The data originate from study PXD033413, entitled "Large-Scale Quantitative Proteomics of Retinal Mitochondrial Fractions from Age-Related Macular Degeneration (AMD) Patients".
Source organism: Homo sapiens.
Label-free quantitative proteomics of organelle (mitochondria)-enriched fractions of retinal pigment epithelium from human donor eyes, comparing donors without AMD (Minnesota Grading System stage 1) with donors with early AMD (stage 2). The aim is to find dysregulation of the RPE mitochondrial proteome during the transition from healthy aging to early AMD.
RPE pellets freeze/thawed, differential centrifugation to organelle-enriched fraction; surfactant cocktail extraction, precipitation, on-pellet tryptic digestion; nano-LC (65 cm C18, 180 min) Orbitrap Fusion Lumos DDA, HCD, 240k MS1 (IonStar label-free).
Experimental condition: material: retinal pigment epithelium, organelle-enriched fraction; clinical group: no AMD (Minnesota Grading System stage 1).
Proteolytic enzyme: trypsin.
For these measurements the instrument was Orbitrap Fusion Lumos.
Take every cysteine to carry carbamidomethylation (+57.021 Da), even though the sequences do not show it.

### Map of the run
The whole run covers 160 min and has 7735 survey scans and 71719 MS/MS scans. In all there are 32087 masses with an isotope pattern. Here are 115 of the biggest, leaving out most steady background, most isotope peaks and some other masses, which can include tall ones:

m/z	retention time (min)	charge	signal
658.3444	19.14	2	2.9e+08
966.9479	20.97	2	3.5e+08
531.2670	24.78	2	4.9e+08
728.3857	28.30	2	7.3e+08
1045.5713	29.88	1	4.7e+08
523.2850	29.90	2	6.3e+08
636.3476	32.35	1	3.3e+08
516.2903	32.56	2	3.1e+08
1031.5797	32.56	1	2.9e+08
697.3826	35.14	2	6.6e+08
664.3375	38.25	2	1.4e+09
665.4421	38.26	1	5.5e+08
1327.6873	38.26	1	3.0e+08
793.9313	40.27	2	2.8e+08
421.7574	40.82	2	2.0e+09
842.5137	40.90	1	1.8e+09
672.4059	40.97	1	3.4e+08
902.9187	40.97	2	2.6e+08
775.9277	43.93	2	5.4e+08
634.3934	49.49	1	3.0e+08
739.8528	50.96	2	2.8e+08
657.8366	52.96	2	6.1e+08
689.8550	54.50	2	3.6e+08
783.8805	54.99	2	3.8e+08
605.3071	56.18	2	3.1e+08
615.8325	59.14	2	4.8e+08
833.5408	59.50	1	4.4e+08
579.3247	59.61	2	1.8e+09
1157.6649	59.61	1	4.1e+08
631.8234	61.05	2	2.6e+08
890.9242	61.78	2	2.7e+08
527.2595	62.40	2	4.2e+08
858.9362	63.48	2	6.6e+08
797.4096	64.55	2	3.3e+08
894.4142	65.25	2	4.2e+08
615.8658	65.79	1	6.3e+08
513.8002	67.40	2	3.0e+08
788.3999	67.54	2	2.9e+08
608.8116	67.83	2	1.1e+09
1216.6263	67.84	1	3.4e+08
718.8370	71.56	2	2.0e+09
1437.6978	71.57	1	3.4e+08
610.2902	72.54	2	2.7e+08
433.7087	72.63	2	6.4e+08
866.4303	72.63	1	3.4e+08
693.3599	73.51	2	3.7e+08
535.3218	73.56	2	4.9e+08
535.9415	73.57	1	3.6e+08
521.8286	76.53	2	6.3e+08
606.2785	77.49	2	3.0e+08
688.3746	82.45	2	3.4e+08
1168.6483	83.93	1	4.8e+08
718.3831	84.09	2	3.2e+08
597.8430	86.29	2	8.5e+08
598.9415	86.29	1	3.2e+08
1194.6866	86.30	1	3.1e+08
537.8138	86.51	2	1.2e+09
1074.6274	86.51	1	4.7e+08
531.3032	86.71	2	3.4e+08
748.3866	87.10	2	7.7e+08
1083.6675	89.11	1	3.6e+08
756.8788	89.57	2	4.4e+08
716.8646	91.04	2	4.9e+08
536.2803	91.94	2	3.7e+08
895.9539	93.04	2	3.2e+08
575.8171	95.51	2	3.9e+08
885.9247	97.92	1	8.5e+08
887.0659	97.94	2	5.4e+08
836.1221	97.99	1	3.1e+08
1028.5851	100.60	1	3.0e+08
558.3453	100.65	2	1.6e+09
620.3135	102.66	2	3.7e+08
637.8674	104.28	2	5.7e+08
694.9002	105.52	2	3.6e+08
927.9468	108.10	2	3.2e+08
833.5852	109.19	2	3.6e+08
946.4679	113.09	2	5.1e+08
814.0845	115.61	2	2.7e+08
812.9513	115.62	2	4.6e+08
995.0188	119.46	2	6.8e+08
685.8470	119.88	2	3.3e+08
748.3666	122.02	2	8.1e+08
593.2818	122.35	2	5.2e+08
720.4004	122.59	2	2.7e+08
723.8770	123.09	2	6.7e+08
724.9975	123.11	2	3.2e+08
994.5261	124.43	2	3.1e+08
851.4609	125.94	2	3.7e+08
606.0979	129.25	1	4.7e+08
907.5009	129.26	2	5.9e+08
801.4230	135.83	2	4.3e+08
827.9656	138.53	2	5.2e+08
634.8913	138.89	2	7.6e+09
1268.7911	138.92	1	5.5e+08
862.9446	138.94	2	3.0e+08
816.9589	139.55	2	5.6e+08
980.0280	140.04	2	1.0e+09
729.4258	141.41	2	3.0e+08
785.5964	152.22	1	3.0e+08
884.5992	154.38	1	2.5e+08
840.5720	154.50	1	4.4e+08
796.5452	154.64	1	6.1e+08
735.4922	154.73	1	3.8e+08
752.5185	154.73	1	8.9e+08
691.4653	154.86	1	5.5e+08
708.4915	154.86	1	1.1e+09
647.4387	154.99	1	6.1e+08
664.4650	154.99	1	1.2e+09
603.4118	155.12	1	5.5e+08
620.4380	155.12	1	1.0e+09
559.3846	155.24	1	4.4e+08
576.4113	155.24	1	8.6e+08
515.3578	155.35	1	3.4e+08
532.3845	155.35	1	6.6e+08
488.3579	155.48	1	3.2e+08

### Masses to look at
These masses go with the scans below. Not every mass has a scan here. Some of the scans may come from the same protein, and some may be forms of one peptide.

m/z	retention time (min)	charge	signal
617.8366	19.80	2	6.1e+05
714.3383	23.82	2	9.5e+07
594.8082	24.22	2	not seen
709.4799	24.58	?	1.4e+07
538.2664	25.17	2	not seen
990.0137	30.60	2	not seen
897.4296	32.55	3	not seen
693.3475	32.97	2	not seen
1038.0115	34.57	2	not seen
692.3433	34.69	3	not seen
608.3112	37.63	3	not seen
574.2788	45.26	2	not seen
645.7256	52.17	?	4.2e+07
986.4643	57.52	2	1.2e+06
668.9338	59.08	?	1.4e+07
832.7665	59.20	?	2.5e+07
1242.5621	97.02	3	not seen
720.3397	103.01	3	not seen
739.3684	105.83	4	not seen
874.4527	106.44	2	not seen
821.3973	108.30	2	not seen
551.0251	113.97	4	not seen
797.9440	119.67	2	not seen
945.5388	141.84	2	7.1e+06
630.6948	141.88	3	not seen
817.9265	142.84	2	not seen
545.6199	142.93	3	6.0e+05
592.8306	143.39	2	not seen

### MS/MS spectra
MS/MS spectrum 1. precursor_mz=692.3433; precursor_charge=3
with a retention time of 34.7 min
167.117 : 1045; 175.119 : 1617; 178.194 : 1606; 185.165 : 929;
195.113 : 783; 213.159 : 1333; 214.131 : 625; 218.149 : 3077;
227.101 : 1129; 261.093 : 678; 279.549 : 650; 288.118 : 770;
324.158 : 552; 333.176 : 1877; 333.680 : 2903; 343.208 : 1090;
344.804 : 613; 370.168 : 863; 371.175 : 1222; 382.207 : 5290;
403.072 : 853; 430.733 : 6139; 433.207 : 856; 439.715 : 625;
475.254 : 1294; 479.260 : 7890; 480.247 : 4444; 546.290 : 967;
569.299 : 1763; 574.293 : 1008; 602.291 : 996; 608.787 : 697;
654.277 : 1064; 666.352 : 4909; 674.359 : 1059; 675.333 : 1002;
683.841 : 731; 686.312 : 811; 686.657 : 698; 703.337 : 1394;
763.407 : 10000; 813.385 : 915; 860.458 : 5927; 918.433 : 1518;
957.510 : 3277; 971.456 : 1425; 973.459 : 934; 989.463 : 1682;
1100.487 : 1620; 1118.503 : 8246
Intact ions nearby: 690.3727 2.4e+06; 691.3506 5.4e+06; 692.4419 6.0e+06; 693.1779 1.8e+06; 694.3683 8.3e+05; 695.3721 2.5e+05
Assignment: YSTLHTQSAEPPPPPEPAR - 0.99
From: CD99 antigen-like protein 2 (CD99L2, Q8TCZ2)
Explained peaks: [(167.12, "int. PP-CO"), (175.12, "y1"), (195.11, "int. PP"), (227.10, "int. EP"), (288.12, "int. SAE"), (324.16, "a3"), (333.68, "y6++"), (343.21, "y3"), (382.21, "y7++"), (430.73, "y8++"), (479.26, "y9++"), (569.30, "y5"), (574.29, "a5"), (602.29, "b5"), (666.35, "y6"), (703.34, "b6"), (763.41, "y7"), (813.39, "b7-H2O"), (860.46, "y8"), (918.43, "b8"), (957.51, "y9"), (971.46, "b9-H2O"), (989.46, "b9"), (1100.49, "b10-H2O"), (1118.50, "b10")]

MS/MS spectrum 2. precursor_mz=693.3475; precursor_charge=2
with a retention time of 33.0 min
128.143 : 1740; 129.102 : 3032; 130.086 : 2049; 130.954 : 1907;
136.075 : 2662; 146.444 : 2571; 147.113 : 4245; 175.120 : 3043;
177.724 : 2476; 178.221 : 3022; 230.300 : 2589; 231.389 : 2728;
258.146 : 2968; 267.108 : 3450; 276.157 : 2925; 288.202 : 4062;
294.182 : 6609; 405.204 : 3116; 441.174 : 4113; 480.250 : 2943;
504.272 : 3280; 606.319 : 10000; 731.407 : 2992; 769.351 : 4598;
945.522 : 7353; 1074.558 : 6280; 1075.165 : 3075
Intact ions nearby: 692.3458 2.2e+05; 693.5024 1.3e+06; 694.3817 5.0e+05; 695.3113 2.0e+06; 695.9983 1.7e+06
Assignment: SSHETLNIVEEK - 0.99
From: Band 4.1-like protein 2 (EPB41L2, O43491)
Explained peaks: [(129.10, "y1-H2O"), (130.09, "y1-NH3"), (147.11, "y1"), (258.15, "y2-H2O"), (267.11, "int. HE"), (276.16, "y2"), (405.20, "y3"), (441.17, "b4"), (504.27, "y4"), (606.32, "y10++"), (731.41, "y6"), (769.35, "b7"), (945.52, "y8"), (1074.56, "y9")]

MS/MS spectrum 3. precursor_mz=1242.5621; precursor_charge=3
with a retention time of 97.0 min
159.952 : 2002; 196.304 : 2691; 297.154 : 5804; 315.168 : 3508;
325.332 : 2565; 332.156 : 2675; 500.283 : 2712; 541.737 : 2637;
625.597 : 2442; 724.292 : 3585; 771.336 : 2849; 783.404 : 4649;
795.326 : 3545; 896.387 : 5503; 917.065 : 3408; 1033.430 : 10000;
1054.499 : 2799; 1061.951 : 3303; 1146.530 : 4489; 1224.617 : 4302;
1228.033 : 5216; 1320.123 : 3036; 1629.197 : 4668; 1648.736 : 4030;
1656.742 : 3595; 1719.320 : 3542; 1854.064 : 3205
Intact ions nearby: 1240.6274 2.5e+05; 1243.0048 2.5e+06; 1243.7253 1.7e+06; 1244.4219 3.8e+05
Assignment: VSQVGGQTSDEALSMLSEGSDASTIEIHTASESCNK - 0.60
From: G-protein coupled receptor 143 (GPR143, P51810), if the peptide is right
Explained peaks: [(297.15, "b3-H2O"), (315.17, "b3"), (724.29, "y6"), (795.33, "y7"), (896.39, "y8"), (1033.43, "y9"), (1061.95, "y20++"), (1146.53, "y10"), (1656.74, "y32++")]

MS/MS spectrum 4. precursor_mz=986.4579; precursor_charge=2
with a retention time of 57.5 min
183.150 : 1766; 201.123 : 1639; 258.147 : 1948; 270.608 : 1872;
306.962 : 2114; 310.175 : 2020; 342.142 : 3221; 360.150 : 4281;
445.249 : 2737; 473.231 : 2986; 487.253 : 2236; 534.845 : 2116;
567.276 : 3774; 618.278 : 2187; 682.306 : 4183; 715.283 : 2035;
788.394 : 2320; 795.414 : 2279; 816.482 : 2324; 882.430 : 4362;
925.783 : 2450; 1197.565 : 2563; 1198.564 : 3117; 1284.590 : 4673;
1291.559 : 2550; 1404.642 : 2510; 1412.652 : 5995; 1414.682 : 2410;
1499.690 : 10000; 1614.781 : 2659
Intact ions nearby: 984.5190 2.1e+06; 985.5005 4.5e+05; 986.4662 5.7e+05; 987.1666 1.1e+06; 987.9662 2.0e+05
Assignment: TGSNISGASSDISLDEQYK - 0.99
From: Oxysterol-binding protein 1 (OSBP, P22059)
Explained peaks: [(201.12, "int. IS"), (310.18, "y2"), (342.14, "b4-H2O"), (360.15, "b4"), (473.23, "b5"), (567.28, "y4"), (682.31, "y5"), (882.43, "y7"), (1197.57, "y10"), (1198.56, "y10 iso1"), (1284.59, "y11"), (1412.65, "y13"), (1499.69, "y14")]

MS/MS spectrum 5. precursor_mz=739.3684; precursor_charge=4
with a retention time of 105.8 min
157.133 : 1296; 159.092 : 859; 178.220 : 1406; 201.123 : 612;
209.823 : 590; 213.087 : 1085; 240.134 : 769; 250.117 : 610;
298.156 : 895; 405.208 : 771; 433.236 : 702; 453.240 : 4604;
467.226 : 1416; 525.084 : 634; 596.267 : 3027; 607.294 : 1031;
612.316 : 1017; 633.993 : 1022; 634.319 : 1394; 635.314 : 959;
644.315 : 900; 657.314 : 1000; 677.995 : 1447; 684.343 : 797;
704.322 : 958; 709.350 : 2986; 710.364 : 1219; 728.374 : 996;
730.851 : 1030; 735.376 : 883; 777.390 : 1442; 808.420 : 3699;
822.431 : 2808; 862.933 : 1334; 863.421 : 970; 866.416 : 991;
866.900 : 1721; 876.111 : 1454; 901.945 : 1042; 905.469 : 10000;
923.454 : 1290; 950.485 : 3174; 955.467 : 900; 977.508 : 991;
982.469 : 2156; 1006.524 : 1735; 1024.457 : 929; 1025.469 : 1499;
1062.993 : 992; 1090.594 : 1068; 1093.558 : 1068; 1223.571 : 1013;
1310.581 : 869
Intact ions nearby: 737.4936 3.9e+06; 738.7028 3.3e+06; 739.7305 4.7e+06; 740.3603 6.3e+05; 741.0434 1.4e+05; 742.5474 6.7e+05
Assignment: (ac)-STVHEILCKLSLEGDHSTPPSAYGSVK - 0.90
From: Annexin A2 (ANXA2, P07355) (or a close relative)
Explained peaks: [(201.12, "int. TV"), (213.09, "b2-H2O"), (453.24, "y9++"), (467.23, "b4"), (596.27, "b5"), (607.29, "y12-NH3++"), (612.32, "b10++"), (709.35, "b6"), (808.42, "y8"), (822.43, "b7"), (862.93, "b15++"), (866.42, "y17++"), (905.47, "y9"), (982.47, "b8"), (1006.52, "y10"), (1093.56, "y11")]

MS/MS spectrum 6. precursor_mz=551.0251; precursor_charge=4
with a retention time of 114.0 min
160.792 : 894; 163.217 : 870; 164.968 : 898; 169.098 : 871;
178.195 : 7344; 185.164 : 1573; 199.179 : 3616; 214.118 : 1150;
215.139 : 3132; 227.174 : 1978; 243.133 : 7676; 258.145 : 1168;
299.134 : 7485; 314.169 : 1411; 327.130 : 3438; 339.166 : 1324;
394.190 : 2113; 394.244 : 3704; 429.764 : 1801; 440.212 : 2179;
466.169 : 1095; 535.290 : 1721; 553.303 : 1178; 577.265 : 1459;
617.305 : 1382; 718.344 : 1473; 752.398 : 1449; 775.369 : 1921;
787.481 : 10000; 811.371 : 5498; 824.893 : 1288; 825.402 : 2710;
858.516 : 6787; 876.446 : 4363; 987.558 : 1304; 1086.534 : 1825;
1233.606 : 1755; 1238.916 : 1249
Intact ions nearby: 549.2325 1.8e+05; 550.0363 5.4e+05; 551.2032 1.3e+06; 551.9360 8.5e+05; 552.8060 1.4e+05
Assignment: TD(-h2o)GALLVNAMFFKPHWDEK - 0.60; else T(-h2o)DGALLVNAMFFKPHWDEK - 0.25
Positional isomers that this scan does not fully resolve.
From: Serpin H1 (SERPINH1, P50454)
Explained peaks (best match): [(258.15, "y2-H2O"), (299.13, "a4"), (327.13, "b4"), (339.17, "int. D(-h2o)GAL"), (440.21, "b5"), (535.29, "b6-H2O"), (553.30, "b6"), (577.27, "y4"), (617.31, "y9++"), (718.34, "y11++"), (775.37, "y12++"), (811.37, "y6"), (824.89, "y13++"), (1086.53, "y8"), (1233.61, "y9")]

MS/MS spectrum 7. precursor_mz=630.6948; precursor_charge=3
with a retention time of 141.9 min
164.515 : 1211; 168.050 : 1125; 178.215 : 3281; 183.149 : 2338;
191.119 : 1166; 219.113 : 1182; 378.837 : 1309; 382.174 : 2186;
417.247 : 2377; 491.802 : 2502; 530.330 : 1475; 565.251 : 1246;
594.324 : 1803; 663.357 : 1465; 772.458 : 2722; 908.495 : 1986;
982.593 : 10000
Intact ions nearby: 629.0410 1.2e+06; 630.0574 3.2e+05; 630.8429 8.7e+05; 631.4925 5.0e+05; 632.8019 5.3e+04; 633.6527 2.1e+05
Assignment: FAYLVSNIPIELLGNVK - 0.90
From: Cytochrome P450 7B1 (CYP7B1, O75881)
Explained peaks: [(191.12, "a2"), (219.11, "b2"), (382.17, "b3"), (417.25, "y4"), (491.80, "y9++"), (530.33, "y5"), (594.32, "b5"), (663.36, "b6-H2O"), (772.46, "y7"), (908.50, "b8"), (982.59, "y9")]

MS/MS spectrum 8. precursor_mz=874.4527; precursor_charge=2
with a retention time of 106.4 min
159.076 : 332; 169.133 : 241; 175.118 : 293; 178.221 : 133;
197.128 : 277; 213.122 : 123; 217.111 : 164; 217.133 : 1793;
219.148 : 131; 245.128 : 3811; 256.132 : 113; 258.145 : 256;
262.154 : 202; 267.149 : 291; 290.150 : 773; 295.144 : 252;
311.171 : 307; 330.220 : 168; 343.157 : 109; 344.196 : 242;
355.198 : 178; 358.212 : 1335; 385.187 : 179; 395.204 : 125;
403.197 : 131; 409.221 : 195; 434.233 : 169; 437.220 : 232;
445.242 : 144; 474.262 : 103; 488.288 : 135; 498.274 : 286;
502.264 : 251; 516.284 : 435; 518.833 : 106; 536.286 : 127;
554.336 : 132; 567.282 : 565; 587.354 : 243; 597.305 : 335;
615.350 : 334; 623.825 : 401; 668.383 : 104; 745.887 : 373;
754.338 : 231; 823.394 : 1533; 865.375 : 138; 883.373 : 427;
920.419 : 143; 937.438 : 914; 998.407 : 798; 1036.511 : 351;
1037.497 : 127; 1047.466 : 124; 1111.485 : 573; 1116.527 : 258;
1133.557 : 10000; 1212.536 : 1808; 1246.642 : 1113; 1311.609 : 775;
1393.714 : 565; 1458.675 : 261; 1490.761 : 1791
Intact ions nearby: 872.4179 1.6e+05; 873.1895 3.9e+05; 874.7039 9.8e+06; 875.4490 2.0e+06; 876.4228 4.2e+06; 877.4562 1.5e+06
Assignment: SAVPFLPVNPEYSATR - 0.99
From: ARF GTPase-activating protein GIT1 (GIT1, Q9Y2X7)
Explained peaks: [(159.08, "b2"), (169.13, "int. VP-CO"), (175.12, "y1"), (197.13, "int. VP"), (217.13, "int. PF-CO"), (245.13, "int. PF"), (258.15, "b3"), (311.17, "int. PVN"), (344.20, "int. VPF"), (355.20, "b4"), (358.21, "int. PFL"), (434.23, "y4"), (502.26, "b5"), (554.34, "int. PFLPV"), (567.28, "y10++"), (587.35, "a6"), (597.31, "y5"), (615.35, "b6"), (623.83, "y11++"), (745.89, "y13++"), (823.39, "y7"), (920.42, "y8-NH3"), (937.44, "y8"), (1036.51, "y9"), (1116.53, "y10-NH3"), (1133.56, "y10"), (1246.64, "y11"), (1393.71, "y12"), (1490.76, "y13")]
Likely also present: AAFFVTLDETEEGYR, 2+, precursor 874.41. Ions: b3 290.15, y3 395.20, b4 437.22, b5 536.29, y6 754.34, y7 883.37, y8 998.41, y9 1111.49, y10 1212.54, y11 1311.61, y12 1458.68

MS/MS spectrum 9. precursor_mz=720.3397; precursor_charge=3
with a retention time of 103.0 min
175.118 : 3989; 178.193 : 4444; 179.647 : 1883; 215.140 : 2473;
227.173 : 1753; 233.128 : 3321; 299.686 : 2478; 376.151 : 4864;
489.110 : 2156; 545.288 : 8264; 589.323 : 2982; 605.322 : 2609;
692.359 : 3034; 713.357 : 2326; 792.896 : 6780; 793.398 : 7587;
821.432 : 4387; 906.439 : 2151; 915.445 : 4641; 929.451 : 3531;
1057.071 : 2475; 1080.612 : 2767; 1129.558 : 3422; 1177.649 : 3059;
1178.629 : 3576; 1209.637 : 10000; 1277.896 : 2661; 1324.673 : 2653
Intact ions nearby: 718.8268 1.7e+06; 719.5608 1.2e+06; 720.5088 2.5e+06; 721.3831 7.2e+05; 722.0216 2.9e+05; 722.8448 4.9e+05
Assignment: ATEDGTPYDPYKALWFER - 0.90
From: Oxysterol-binding protein 1 (OSBP, P22059)
Explained peaks: [(175.12, "y1"), (376.15, "int. PYD"), (605.32, "y9++"), (792.90, "y12++"), (793.40, "y12++ iso1"), (821.43, "y6"), (929.45, "y15++"), (1209.64, "y9"), (1324.67, "y10")]

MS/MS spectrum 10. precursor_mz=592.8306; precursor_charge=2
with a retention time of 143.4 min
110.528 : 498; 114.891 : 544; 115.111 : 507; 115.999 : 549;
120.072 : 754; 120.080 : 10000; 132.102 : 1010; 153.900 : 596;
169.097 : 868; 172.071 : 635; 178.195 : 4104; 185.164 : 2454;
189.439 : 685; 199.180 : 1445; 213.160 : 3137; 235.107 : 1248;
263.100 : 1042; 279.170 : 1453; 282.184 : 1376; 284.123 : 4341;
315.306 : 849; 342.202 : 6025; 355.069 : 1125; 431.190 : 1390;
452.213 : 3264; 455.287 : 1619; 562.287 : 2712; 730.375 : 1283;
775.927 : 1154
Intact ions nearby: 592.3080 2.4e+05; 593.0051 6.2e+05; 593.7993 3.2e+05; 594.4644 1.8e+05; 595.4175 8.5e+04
Assignment: IVELPAPADFL - 0.99
From: Enhancer of mRNA-decapping protein 4 (EDC4, Q6P2E9)
Explained peaks: [(120.08, "imm F"), (132.10, "y1"), (169.10, "int. PA"), (185.16, "a2"), (213.16, "b2"), (235.11, "int. DF-CO"), (263.10, "int. DF"), (279.17, "y2"), (282.18, "int. LPA"), (284.12, "int. PAD"), (342.20, "b3"), (431.19, "int. PADF"), (452.21, "int. PAPAD"), (455.29, "b4"), (562.29, "y5"), (730.38, "y7")]

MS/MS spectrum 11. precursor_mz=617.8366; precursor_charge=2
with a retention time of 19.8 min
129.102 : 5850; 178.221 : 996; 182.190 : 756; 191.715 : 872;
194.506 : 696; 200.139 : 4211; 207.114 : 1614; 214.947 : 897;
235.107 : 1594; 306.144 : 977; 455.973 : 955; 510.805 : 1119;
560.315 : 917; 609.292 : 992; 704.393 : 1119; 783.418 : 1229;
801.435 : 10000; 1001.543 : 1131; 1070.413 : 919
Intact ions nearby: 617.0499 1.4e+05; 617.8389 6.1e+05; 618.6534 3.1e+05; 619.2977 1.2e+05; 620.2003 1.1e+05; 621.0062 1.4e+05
Assignment: AYAKPPSHHVK - 0.90
From: TANK-binding kinase 1-binding protein 1 (TBKBP1, A7MCY6)
Explained peaks: [(129.10, "y1-H2O"), (200.14, "int. AK"), (207.11, "a2"), (235.11, "b2"), (306.14, "b3"), (704.39, "y6"), (783.42, "y7-H2O"), (801.44, "y7")]

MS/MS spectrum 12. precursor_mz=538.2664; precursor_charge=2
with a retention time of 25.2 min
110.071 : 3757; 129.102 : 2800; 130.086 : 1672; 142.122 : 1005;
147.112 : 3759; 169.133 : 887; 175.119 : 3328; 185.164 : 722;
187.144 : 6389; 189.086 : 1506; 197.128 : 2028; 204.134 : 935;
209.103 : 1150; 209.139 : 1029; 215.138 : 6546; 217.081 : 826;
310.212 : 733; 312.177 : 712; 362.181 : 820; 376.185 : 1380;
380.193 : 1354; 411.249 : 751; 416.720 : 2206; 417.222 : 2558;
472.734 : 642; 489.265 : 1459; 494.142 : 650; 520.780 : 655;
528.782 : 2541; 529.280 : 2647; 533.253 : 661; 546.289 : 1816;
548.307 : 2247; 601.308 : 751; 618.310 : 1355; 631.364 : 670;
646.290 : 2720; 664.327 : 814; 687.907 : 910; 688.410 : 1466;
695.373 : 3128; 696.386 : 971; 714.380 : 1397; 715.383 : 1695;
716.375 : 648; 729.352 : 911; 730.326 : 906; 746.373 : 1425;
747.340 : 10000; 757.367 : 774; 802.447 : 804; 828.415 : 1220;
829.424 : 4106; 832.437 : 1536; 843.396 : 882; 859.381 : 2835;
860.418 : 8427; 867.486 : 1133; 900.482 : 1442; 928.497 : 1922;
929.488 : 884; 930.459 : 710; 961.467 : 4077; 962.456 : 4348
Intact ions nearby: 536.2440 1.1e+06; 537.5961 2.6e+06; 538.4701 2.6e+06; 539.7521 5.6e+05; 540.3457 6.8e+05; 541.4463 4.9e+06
Assignment: LTDQEIGDGK - 0.99
From: Brefeldin A-inhibited guanine nucleotide-exchange protein 2 (ARFGEF2, Q9Y6D5)
Explained peaks: [(129.10, "y1-H2O"), (130.09, "y1-NH3"), (147.11, "y1"), (187.14, "a2"), (197.13, "b2-H2O"), (204.13, "y2"), (215.14, "b2"), (376.19, "y4"), (489.27, "y5"), (618.31, "y6"), (729.35, "y7-NH3"), (746.37, "y7"), (757.37, "b7"), (843.40, "y8-H2O"), (962.46, "y9")]

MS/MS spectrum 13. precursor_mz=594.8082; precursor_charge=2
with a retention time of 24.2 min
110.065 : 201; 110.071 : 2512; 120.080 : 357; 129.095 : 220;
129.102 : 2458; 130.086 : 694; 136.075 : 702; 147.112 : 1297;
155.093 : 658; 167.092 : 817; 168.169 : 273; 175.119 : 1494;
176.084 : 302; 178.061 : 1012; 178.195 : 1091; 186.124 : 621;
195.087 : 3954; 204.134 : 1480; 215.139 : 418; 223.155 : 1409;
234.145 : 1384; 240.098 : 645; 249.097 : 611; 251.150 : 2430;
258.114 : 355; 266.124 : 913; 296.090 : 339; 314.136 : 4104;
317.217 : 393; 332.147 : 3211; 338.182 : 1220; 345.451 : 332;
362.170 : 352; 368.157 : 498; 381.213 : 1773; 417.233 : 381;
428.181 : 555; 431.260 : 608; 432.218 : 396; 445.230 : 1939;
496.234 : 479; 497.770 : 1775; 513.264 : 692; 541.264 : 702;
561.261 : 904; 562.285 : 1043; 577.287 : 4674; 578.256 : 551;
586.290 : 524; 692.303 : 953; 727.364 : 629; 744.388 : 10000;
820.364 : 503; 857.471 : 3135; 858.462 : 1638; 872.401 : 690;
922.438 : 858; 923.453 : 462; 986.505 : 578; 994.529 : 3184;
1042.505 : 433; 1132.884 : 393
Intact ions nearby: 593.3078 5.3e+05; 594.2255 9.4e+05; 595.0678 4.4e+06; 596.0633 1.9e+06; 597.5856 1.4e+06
Assignment: GHHLPSENLGK - 0.99
From: Torsin-1A-interacting protein 2 (TOR1AIP2, Q8NFQ8)
Explained peaks: [(110.07, "imm H"), (129.10, "y1-H2O"), (130.09, "y1-NH3"), (147.11, "y1"), (167.09, "a2"), (186.12, "y2-H2O"), (195.09, "b2"), (204.13, "y2"), (223.16, "int. HL-CO"), (251.15, "int. HL"), (314.14, "b3-H2O"), (317.22, "y3"), (332.15, "b3"), (417.23, "a4"), (431.26, "y4"), (445.23, "b4"), (497.77, "y9++"), (541.26, "int. PSENL"), (586.29, "precursor-NH3++"), (727.36, "y7-NH3"), (744.39, "y7"), (857.47, "y8"), (872.40, "b8"), (994.53, "y9"), (1042.51, "b10")]

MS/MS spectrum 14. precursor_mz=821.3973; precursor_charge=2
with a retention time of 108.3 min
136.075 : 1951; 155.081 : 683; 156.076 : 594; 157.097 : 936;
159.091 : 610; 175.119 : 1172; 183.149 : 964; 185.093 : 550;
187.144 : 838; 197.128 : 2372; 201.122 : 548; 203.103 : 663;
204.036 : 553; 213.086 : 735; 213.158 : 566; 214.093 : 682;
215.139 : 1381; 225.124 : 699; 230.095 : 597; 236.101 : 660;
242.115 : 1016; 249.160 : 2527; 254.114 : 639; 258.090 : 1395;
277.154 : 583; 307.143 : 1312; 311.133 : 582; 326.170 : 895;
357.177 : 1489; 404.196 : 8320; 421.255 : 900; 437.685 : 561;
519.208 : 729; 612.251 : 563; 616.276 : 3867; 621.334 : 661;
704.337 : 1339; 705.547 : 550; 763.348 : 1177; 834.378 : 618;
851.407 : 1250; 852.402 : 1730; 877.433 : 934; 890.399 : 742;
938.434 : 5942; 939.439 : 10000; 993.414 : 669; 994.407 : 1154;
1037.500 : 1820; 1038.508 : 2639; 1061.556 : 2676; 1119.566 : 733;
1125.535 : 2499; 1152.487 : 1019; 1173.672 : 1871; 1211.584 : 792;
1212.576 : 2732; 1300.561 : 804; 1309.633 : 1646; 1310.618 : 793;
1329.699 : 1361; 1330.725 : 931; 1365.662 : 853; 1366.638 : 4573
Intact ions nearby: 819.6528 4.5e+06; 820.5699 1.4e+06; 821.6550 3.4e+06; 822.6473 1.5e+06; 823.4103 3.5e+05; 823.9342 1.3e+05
Assignment: LYGPSSVSFAD(-h2o)DFVR - 0.45; else LYGPSSVSFADD(-h2o)FVR - 0.45
Positional isomers that this scan does not fully resolve.
From: Serpin H1 (SERPINH1, P50454)
Explained peaks (best match): [(136.08, "imm Y"), (175.12, "y1"), (242.12, "int. GPS"), (249.16, "a2"), (277.15, "b2"), (421.26, "y3"), (616.28, "y5-NH3"), (704.34, "y6"), (834.38, "y7-NH3"), (851.41, "y7"), (938.43, "y8"), (1037.50, "y9"), (1211.58, "y11"), (1365.66, "y13")]

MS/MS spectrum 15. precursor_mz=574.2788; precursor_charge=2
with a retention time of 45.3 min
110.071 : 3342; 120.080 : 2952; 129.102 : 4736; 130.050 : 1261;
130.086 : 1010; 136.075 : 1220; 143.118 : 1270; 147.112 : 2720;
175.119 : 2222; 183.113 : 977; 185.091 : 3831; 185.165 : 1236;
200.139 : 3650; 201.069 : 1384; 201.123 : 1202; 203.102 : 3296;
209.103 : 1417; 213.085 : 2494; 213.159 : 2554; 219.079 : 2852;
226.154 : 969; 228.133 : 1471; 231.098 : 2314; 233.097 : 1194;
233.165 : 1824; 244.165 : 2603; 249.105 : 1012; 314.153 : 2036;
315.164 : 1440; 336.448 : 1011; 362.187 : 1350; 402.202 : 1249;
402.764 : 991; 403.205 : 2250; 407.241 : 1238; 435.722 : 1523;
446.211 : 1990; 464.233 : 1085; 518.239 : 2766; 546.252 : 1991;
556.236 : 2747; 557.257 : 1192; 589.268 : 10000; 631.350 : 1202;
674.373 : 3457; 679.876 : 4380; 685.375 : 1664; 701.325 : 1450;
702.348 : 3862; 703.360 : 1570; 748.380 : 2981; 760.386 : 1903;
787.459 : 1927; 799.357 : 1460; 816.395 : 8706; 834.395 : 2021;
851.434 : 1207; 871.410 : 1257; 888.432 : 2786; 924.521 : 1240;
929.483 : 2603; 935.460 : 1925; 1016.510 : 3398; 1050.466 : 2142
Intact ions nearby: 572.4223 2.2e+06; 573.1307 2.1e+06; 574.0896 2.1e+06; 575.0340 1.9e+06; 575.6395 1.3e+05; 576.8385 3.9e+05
Assignment: MSLNIADNNR - 0.99
From: E3 ubiquitin-protein ligase AMFR (AMFR, Q9UKV5)
Explained peaks: [(175.12, "y1"), (201.07, "b2-H2O"), (219.08, "b2"), (314.15, "b3-H2O"), (315.16, "int. SLN"), (403.21, "y3"), (446.21, "b4"), (518.24, "y4"), (589.27, "y5"), (702.35, "y6"), (799.36, "y7-NH3"), (816.40, "y7"), (929.48, "y8"), (1016.51, "y9")]

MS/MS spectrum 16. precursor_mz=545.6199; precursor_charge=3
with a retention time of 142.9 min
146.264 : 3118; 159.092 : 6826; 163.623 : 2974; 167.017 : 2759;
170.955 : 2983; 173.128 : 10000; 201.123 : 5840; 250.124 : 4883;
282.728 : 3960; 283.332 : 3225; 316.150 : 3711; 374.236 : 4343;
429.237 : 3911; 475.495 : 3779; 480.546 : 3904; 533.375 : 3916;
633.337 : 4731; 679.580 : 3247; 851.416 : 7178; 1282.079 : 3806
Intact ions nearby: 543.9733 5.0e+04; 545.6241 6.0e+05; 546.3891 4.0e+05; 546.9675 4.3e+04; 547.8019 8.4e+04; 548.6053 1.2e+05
Assignment: SLDILLESMMQNLK - 0.90
From: Cytochrome P450 7B1 (CYP7B1, O75881)
Explained peaks: [(173.13, "a2"), (201.12, "b2"), (316.15, "b3"), (374.24, "y3"), (429.24, "b4"), (633.34, "y5"), (851.42, "y7")]

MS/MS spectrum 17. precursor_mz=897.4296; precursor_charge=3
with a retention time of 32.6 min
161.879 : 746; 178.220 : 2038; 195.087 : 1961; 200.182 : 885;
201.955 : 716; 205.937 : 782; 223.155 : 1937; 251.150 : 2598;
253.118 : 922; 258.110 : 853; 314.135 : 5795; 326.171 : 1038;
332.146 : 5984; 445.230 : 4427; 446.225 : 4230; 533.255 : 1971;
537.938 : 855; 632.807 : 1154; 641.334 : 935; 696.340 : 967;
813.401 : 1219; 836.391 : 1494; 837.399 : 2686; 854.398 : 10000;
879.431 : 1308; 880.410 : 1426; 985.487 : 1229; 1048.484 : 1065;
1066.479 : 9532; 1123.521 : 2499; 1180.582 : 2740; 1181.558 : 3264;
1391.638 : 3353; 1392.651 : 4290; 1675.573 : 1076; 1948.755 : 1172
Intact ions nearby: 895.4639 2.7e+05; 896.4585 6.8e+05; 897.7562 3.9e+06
Relative to scan 13, the neutral mass is about 1501.67 Da heavier. Shared peaks include scan 13's b2, b3 and b4.
Assignment: GHHLPSENLGKEPLDPDPSHSPSDK - 0.90
From: Torsin-1A-interacting protein 2 (TOR1AIP2, Q8NFQ8)
Explained peaks: [(195.09, "b2"), (223.16, "int. HL-CO"), (251.15, "int. HL"), (314.14, "b3-H2O"), (326.17, "int. PLD"), (332.15, "b3"), (445.23, "b4"), (446.23, "y4"), (533.26, "y5"), (836.39, "y8-H2O"), (854.40, "y8"), (985.49, "b9"), (1066.48, "y10"), (1123.52, "y21++"), (1391.64, "y13"), (1392.65, "y13 iso1")]

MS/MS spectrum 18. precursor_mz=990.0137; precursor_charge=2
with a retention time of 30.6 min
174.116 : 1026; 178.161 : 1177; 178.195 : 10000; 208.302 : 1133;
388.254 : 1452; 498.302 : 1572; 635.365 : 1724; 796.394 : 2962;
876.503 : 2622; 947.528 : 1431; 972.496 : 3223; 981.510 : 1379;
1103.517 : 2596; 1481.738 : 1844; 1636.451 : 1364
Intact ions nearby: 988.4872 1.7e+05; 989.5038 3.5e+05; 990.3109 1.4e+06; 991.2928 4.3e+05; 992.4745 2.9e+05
Assignment: REIVHIQAGQCGNQIGAK - 0.45; else REIVHLQAGQCGNQIGAK - 0.45
Mass alone cannot separate the I and L versions.
From: Tubulin beta-4B chain (TUBB4B, P68371) (or a close relative)
Explained peaks (best match): [(388.25, "y4"), (498.30, "b4"), (635.37, "b5"), (796.39, "b14++"), (876.50, "b7"), (947.53, "b8"), (981.51, "precursor-NH3++"), (1103.52, "y11"), (1481.74, "y14")]

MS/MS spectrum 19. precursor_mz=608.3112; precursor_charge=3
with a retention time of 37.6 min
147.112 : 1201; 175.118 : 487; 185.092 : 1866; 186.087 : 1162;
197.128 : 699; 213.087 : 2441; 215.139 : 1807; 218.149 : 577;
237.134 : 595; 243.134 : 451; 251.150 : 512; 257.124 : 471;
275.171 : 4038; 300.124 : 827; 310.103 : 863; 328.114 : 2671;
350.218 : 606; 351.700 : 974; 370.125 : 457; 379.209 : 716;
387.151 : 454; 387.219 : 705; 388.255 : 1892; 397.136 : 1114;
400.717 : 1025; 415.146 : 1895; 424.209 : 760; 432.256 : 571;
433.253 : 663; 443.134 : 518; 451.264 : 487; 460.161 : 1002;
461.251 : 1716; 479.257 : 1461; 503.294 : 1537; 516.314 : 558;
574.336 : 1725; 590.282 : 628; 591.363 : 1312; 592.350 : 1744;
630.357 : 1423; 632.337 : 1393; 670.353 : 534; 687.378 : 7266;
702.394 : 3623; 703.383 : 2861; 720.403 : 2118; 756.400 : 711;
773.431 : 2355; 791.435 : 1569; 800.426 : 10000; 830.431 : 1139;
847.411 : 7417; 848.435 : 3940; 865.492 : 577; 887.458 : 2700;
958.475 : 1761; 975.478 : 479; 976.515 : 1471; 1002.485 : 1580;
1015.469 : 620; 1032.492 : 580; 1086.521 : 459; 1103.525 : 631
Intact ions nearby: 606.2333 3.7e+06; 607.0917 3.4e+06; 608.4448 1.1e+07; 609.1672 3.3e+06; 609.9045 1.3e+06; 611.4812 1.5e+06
Assignment: EIVHIQAGQCGNQIGAK - 0.50; else EIVHLQAGQCGNQIGAK - 0.50
Mass alone cannot separate the I and L versions.
From: Tubulin beta-4B chain (TUBB4B, P68371) (or a close relative)
Explained peaks (best match): [(147.11, "y1"), (186.09, "int. GQ"), (215.14, "a2"), (218.15, "y2"), (237.13, "int. VH"), (243.13, "b2"), (251.15, "int. HI"), (257.12, "int. QAG"), (275.17, "y3"), (350.22, "int. IVH"), (351.70, "b6-H2O++"), (379.21, "int. HIQ"), (387.22, "b7-H2O++"), (388.26, "y4"), (424.21, "y8++"), (451.26, "a4"), (460.16, "int. QCGN"), (461.25, "b4-H2O"), (479.26, "b4"), (516.31, "y5"), (574.34, "b5-H2O"), (592.35, "b5"), (630.36, "y6"), (670.35, "y7-NH3"), (687.38, "y7"), (702.39, "b6-H2O"), (703.38, "b6-NH3"), (720.40, "b6"), (773.43, "b7-H2O"), (791.44, "b7"), (847.41, "y8"), (975.48, "y9"), (976.52, "b9"), (1015.47, "y10-NH3"), (1032.49, "y10"), (1103.53, "y11")]

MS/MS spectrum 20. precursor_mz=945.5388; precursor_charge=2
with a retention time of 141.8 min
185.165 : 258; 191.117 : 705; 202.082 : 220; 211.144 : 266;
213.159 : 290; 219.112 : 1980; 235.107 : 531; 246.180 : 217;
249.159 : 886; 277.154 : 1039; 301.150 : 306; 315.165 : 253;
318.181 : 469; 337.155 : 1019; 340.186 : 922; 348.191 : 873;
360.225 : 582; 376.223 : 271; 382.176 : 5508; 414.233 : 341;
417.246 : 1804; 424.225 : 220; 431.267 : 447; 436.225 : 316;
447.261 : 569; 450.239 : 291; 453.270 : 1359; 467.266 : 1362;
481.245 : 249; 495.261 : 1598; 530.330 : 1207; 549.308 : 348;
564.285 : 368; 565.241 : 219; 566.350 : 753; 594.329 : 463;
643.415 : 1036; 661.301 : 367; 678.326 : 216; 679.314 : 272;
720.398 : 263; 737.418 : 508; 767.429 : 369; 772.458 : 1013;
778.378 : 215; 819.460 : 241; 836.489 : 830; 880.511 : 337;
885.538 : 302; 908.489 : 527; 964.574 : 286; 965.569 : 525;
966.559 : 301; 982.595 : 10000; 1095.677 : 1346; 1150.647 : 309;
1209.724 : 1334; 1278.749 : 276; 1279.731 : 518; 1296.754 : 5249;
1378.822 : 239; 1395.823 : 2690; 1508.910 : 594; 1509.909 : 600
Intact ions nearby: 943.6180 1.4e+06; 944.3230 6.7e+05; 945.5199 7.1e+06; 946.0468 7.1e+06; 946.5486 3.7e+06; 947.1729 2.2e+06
Same neutral mass as scan 7, in a different charge state and at about the same time. The peaks in common include that scan's b2, b3, b5, b8, y4, y5, y7 and y9.
Assignment: FAYLVSNIPIELLGNVK - 0.99
From: Cytochrome P450 7B1 (CYP7B1, O75881)
Explained peaks: [(185.17, "int. LV-CO"), (191.12, "a2"), (202.08, "int. SN"), (211.14, "int. IP"), (213.16, "int. LV"), (219.11, "b2"), (235.11, "int. AY"), (246.18, "y2"), (249.16, "int. YL-CO"), (277.15, "int. YL"), (301.15, "int. VSN"), (315.17, "int. SNI"), (340.19, "int. PIE"), (348.19, "int. AYL"), (360.23, "y3"), (376.22, "int. YLV"), (382.18, "b3"), (414.23, "int. LVSN"), (417.25, "y4"), (447.26, "int. AYLV"), (453.27, "int. IPIE"), (467.27, "a4"), (495.26, "b4"), (530.33, "y5"), (594.33, "b5"), (643.42, "y6"), (772.46, "y7"), (778.38, "b7-NH3"), (836.49, "y15++"), (885.54, "y8"), (908.49, "b8"), (965.57, "y9-NH3"), (982.60, "y9"), (1095.68, "y10"), (1209.72, "y11"), (1278.75, "y12-H2O"), (1279.73, "y12-NH3"), (1296.75, "y12"), (1395.82, "y13"), (1508.91, "y14"), (1509.91, "y14 iso1")]

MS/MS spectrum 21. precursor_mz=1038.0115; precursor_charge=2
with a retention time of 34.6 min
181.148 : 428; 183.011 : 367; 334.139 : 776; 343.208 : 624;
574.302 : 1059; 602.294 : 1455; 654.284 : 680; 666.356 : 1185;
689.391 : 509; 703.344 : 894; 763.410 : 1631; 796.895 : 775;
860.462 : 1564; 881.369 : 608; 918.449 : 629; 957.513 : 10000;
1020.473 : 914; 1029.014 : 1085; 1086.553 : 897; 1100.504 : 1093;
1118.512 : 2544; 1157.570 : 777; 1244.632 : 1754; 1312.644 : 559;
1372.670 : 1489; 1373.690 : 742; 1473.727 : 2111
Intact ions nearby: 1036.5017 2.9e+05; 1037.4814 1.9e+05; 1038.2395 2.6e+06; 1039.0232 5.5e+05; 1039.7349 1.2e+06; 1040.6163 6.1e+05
Same neutral mass as scan 1, at another charge and at about the same time. Shared peaks include scan 1's b5, b6, b10, y3, y6, y7, y8 and y9.
Assignment: YSTLHTQSAEPPPPPEPAR - 0.99
From: CD99 antigen-like protein 2 (CD99L2, Q8TCZ2)
Explained peaks: [(334.14, "b3-H2O"), (343.21, "y3"), (574.30, "a5"), (602.29, "b5"), (666.36, "y6"), (703.34, "b6"), (763.41, "y7"), (796.90, "y15-H2O++"), (860.46, "y8"), (957.51, "y9"), (1029.01, "precursor-H2O++"), (1086.55, "y10"), (1100.50, "b10-H2O"), (1118.51, "b10"), (1244.63, "y12"), (1372.67, "y13"), (1473.73, "y14")]

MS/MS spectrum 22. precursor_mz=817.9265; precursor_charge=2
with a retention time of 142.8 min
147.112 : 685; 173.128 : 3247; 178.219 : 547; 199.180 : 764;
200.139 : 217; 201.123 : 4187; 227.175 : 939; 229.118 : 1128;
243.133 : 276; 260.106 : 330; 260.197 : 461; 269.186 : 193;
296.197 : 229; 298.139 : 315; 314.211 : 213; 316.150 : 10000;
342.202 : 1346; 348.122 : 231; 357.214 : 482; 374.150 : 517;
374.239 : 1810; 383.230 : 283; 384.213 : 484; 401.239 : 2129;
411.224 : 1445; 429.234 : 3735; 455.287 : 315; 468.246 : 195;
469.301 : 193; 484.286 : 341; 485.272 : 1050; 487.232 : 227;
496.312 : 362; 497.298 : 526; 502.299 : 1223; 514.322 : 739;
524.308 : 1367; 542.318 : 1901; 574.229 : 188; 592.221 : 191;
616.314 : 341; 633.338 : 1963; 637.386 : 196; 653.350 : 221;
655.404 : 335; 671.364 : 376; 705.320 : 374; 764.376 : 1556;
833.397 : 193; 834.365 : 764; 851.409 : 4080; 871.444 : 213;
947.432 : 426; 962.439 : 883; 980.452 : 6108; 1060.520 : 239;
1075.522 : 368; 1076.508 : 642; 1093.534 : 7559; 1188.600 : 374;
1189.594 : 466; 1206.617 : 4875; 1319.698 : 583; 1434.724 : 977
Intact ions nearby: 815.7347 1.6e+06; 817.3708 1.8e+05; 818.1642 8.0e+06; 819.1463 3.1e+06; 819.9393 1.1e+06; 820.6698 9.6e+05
Same neutral mass as scan 16, at another charge and at about the same time. Shared peaks include scan 16's b2, b3, b4, y3, y5 and y7.
Assignment: SLDILLESMMQNLK - 0.99
From: Cytochrome P450 7B1 (CYP7B1, O75881)
Explained peaks: [(147.11, "y1"), (173.13, "a2"), (199.18, "int. IL-CO"), (201.12, "b2"), (227.18, "int. IL"), (229.12, "int. LD"), (243.13, "int. LE"), (260.11, "int. MQ"), (260.20, "y2"), (298.14, "b3-H2O"), (316.15, "b3"), (342.20, "int. LDI"), (348.12, "int. ESM"), (357.21, "y3-NH3"), (374.15, "int. MQN"), (374.24, "y3"), (401.24, "a4"), (411.22, "b4-H2O"), (429.23, "b4"), (455.29, "int. LDIL"), (469.30, "int. ILLE"), (484.29, "y4-H2O"), (485.27, "y4-NH3"), (487.23, "int. MQNL"), (502.30, "y4"), (514.32, "a5"), (524.31, "b5-H2O"), (542.32, "b5"), (616.31, "y5-NH3"), (633.34, "y5"), (637.39, "b6-H2O"), (655.40, "b6"), (764.38, "y6"), (833.40, "y7-H2O"), (851.41, "y7"), (962.44, "y8-H2O"), (980.45, "y8"), (1075.52, "y9-H2O"), (1076.51, "y9-NH3"), (1093.53, "y9"), (1188.60, "y10-H2O"), (1189.59, "y10-NH3"), (1206.62, "y10"), (1319.70, "y11"), (1434.72, "y12")]

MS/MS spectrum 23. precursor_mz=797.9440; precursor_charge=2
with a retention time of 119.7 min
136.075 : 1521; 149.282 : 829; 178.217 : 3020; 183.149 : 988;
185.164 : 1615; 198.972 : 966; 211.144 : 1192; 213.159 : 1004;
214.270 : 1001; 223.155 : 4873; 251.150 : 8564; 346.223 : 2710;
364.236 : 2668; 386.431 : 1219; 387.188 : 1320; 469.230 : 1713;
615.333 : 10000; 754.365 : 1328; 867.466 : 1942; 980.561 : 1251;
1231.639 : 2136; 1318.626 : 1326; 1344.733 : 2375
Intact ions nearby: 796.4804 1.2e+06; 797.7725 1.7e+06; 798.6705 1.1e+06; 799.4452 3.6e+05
Assignment: HLIIENFIPLEEK - 0.90
From: Kinesin-like protein KIF3B (KIF3B, O15066)
Explained peaks: [(183.15, "int. IP-CO"), (211.14, "int. IP"), (223.16, "a2"), (251.15, "b2"), (346.22, "b3-H2O"), (364.24, "b3"), (387.19, "y3-H2O"), (469.23, "int. PLEE"), (615.33, "y5"), (867.47, "b7"), (980.56, "b8"), (1231.64, "y10"), (1344.73, "y11")]

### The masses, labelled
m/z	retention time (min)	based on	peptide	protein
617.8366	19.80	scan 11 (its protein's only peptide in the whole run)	AYAKPPSHHVK	TBKBP1 (rests on one peptide)
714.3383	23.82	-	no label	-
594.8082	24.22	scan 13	GHHLPSENLGK	TOR1AIP2
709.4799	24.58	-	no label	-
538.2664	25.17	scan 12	LTDQEIGDGK	ARFGEF2
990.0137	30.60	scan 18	REIVHIQAGQCGNQIGAK (I or L uncertain)	TUBB4B (or a close relative)
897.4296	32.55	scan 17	GHHLPSENLGKEPLDPDPSHSPSDK	TOR1AIP2
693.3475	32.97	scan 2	SSHETLNIVEEK	EPB41L2
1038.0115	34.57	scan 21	YSTLHTQSAEPPPPPEPAR	CD99L2
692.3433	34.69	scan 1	YSTLHTQSAEPPPPPEPAR	CD99L2
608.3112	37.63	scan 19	EIVHIQAGQCGNQIGAK (I or L uncertain)	TUBB4B (or a close relative)
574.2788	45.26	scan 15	MSLNIADNNR	AMFR
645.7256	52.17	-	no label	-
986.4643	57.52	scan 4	TGSNISGASSDISLDEQYK	OSBP
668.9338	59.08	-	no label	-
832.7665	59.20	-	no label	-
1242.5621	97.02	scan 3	VSQVGGQTSDEALSMLSEGSDASTIEIHTASESCNK (uncertain)	GPR143, if the peptide is right
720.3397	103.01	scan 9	ATEDGTPYDPYKALWFER	OSBP
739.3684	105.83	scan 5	(ac)-STVHEILCKLSLEGDHSTPPSAYGSVK	ANXA2 (or a close relative)
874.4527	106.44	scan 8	SAVPFLPVNPEYSATR	GIT1
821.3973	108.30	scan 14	LYGPSSVSFAD(-h2o)DFVR (site uncertain)	SERPINH1
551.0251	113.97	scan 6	TD(-h2o)GALLVNAMFFKPHWDEK (site uncertain)	SERPINH1
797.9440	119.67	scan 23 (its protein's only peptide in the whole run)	HLIIENFIPLEEK	KIF3B (rests on one peptide)
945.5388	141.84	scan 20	FAYLVSNIPIELLGNVK	CYP7B1
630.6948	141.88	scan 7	FAYLVSNIPIELLGNVK	CYP7B1
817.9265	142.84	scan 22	SLDILLESMMQNLK	CYP7B1
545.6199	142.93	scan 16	SLDILLESMMQNLK	CYP7B1
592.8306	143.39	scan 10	IVELPAPADFL	EDC4

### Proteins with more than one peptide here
- Scans 4 and 9: 2 peptides of Oxysterol-binding protein 1 (OSBP, P22059). These scans cover residues 377-395 and 757-774 of its 807 residues.
- Scans 6 and 14: 2 peptides of Serpin H1 (SERPINH1, P50454). These scans cover residues 134-148 and 195-213 of its 418 residues.
- Scans 7, 16, 20 and 22: 2 peptides of Cytochrome P450 7B1 (CYP7B1, O75881). These scans cover residues 149-162 and 223-239 of its 506 residues.
- Scans 13 and 17: 2 peptides of Torsin-1A-interacting protein 2 (TOR1AIP2, Q8NFQ8). These scans cover residues 100-124 of its 470 residues.
- Scans 18 and 19: 2 peptides of Tubulin beta-4B chain (TUBB4B, P68371). These scans cover residues 2-19 of its 445 residues. Each could also come from a close relative.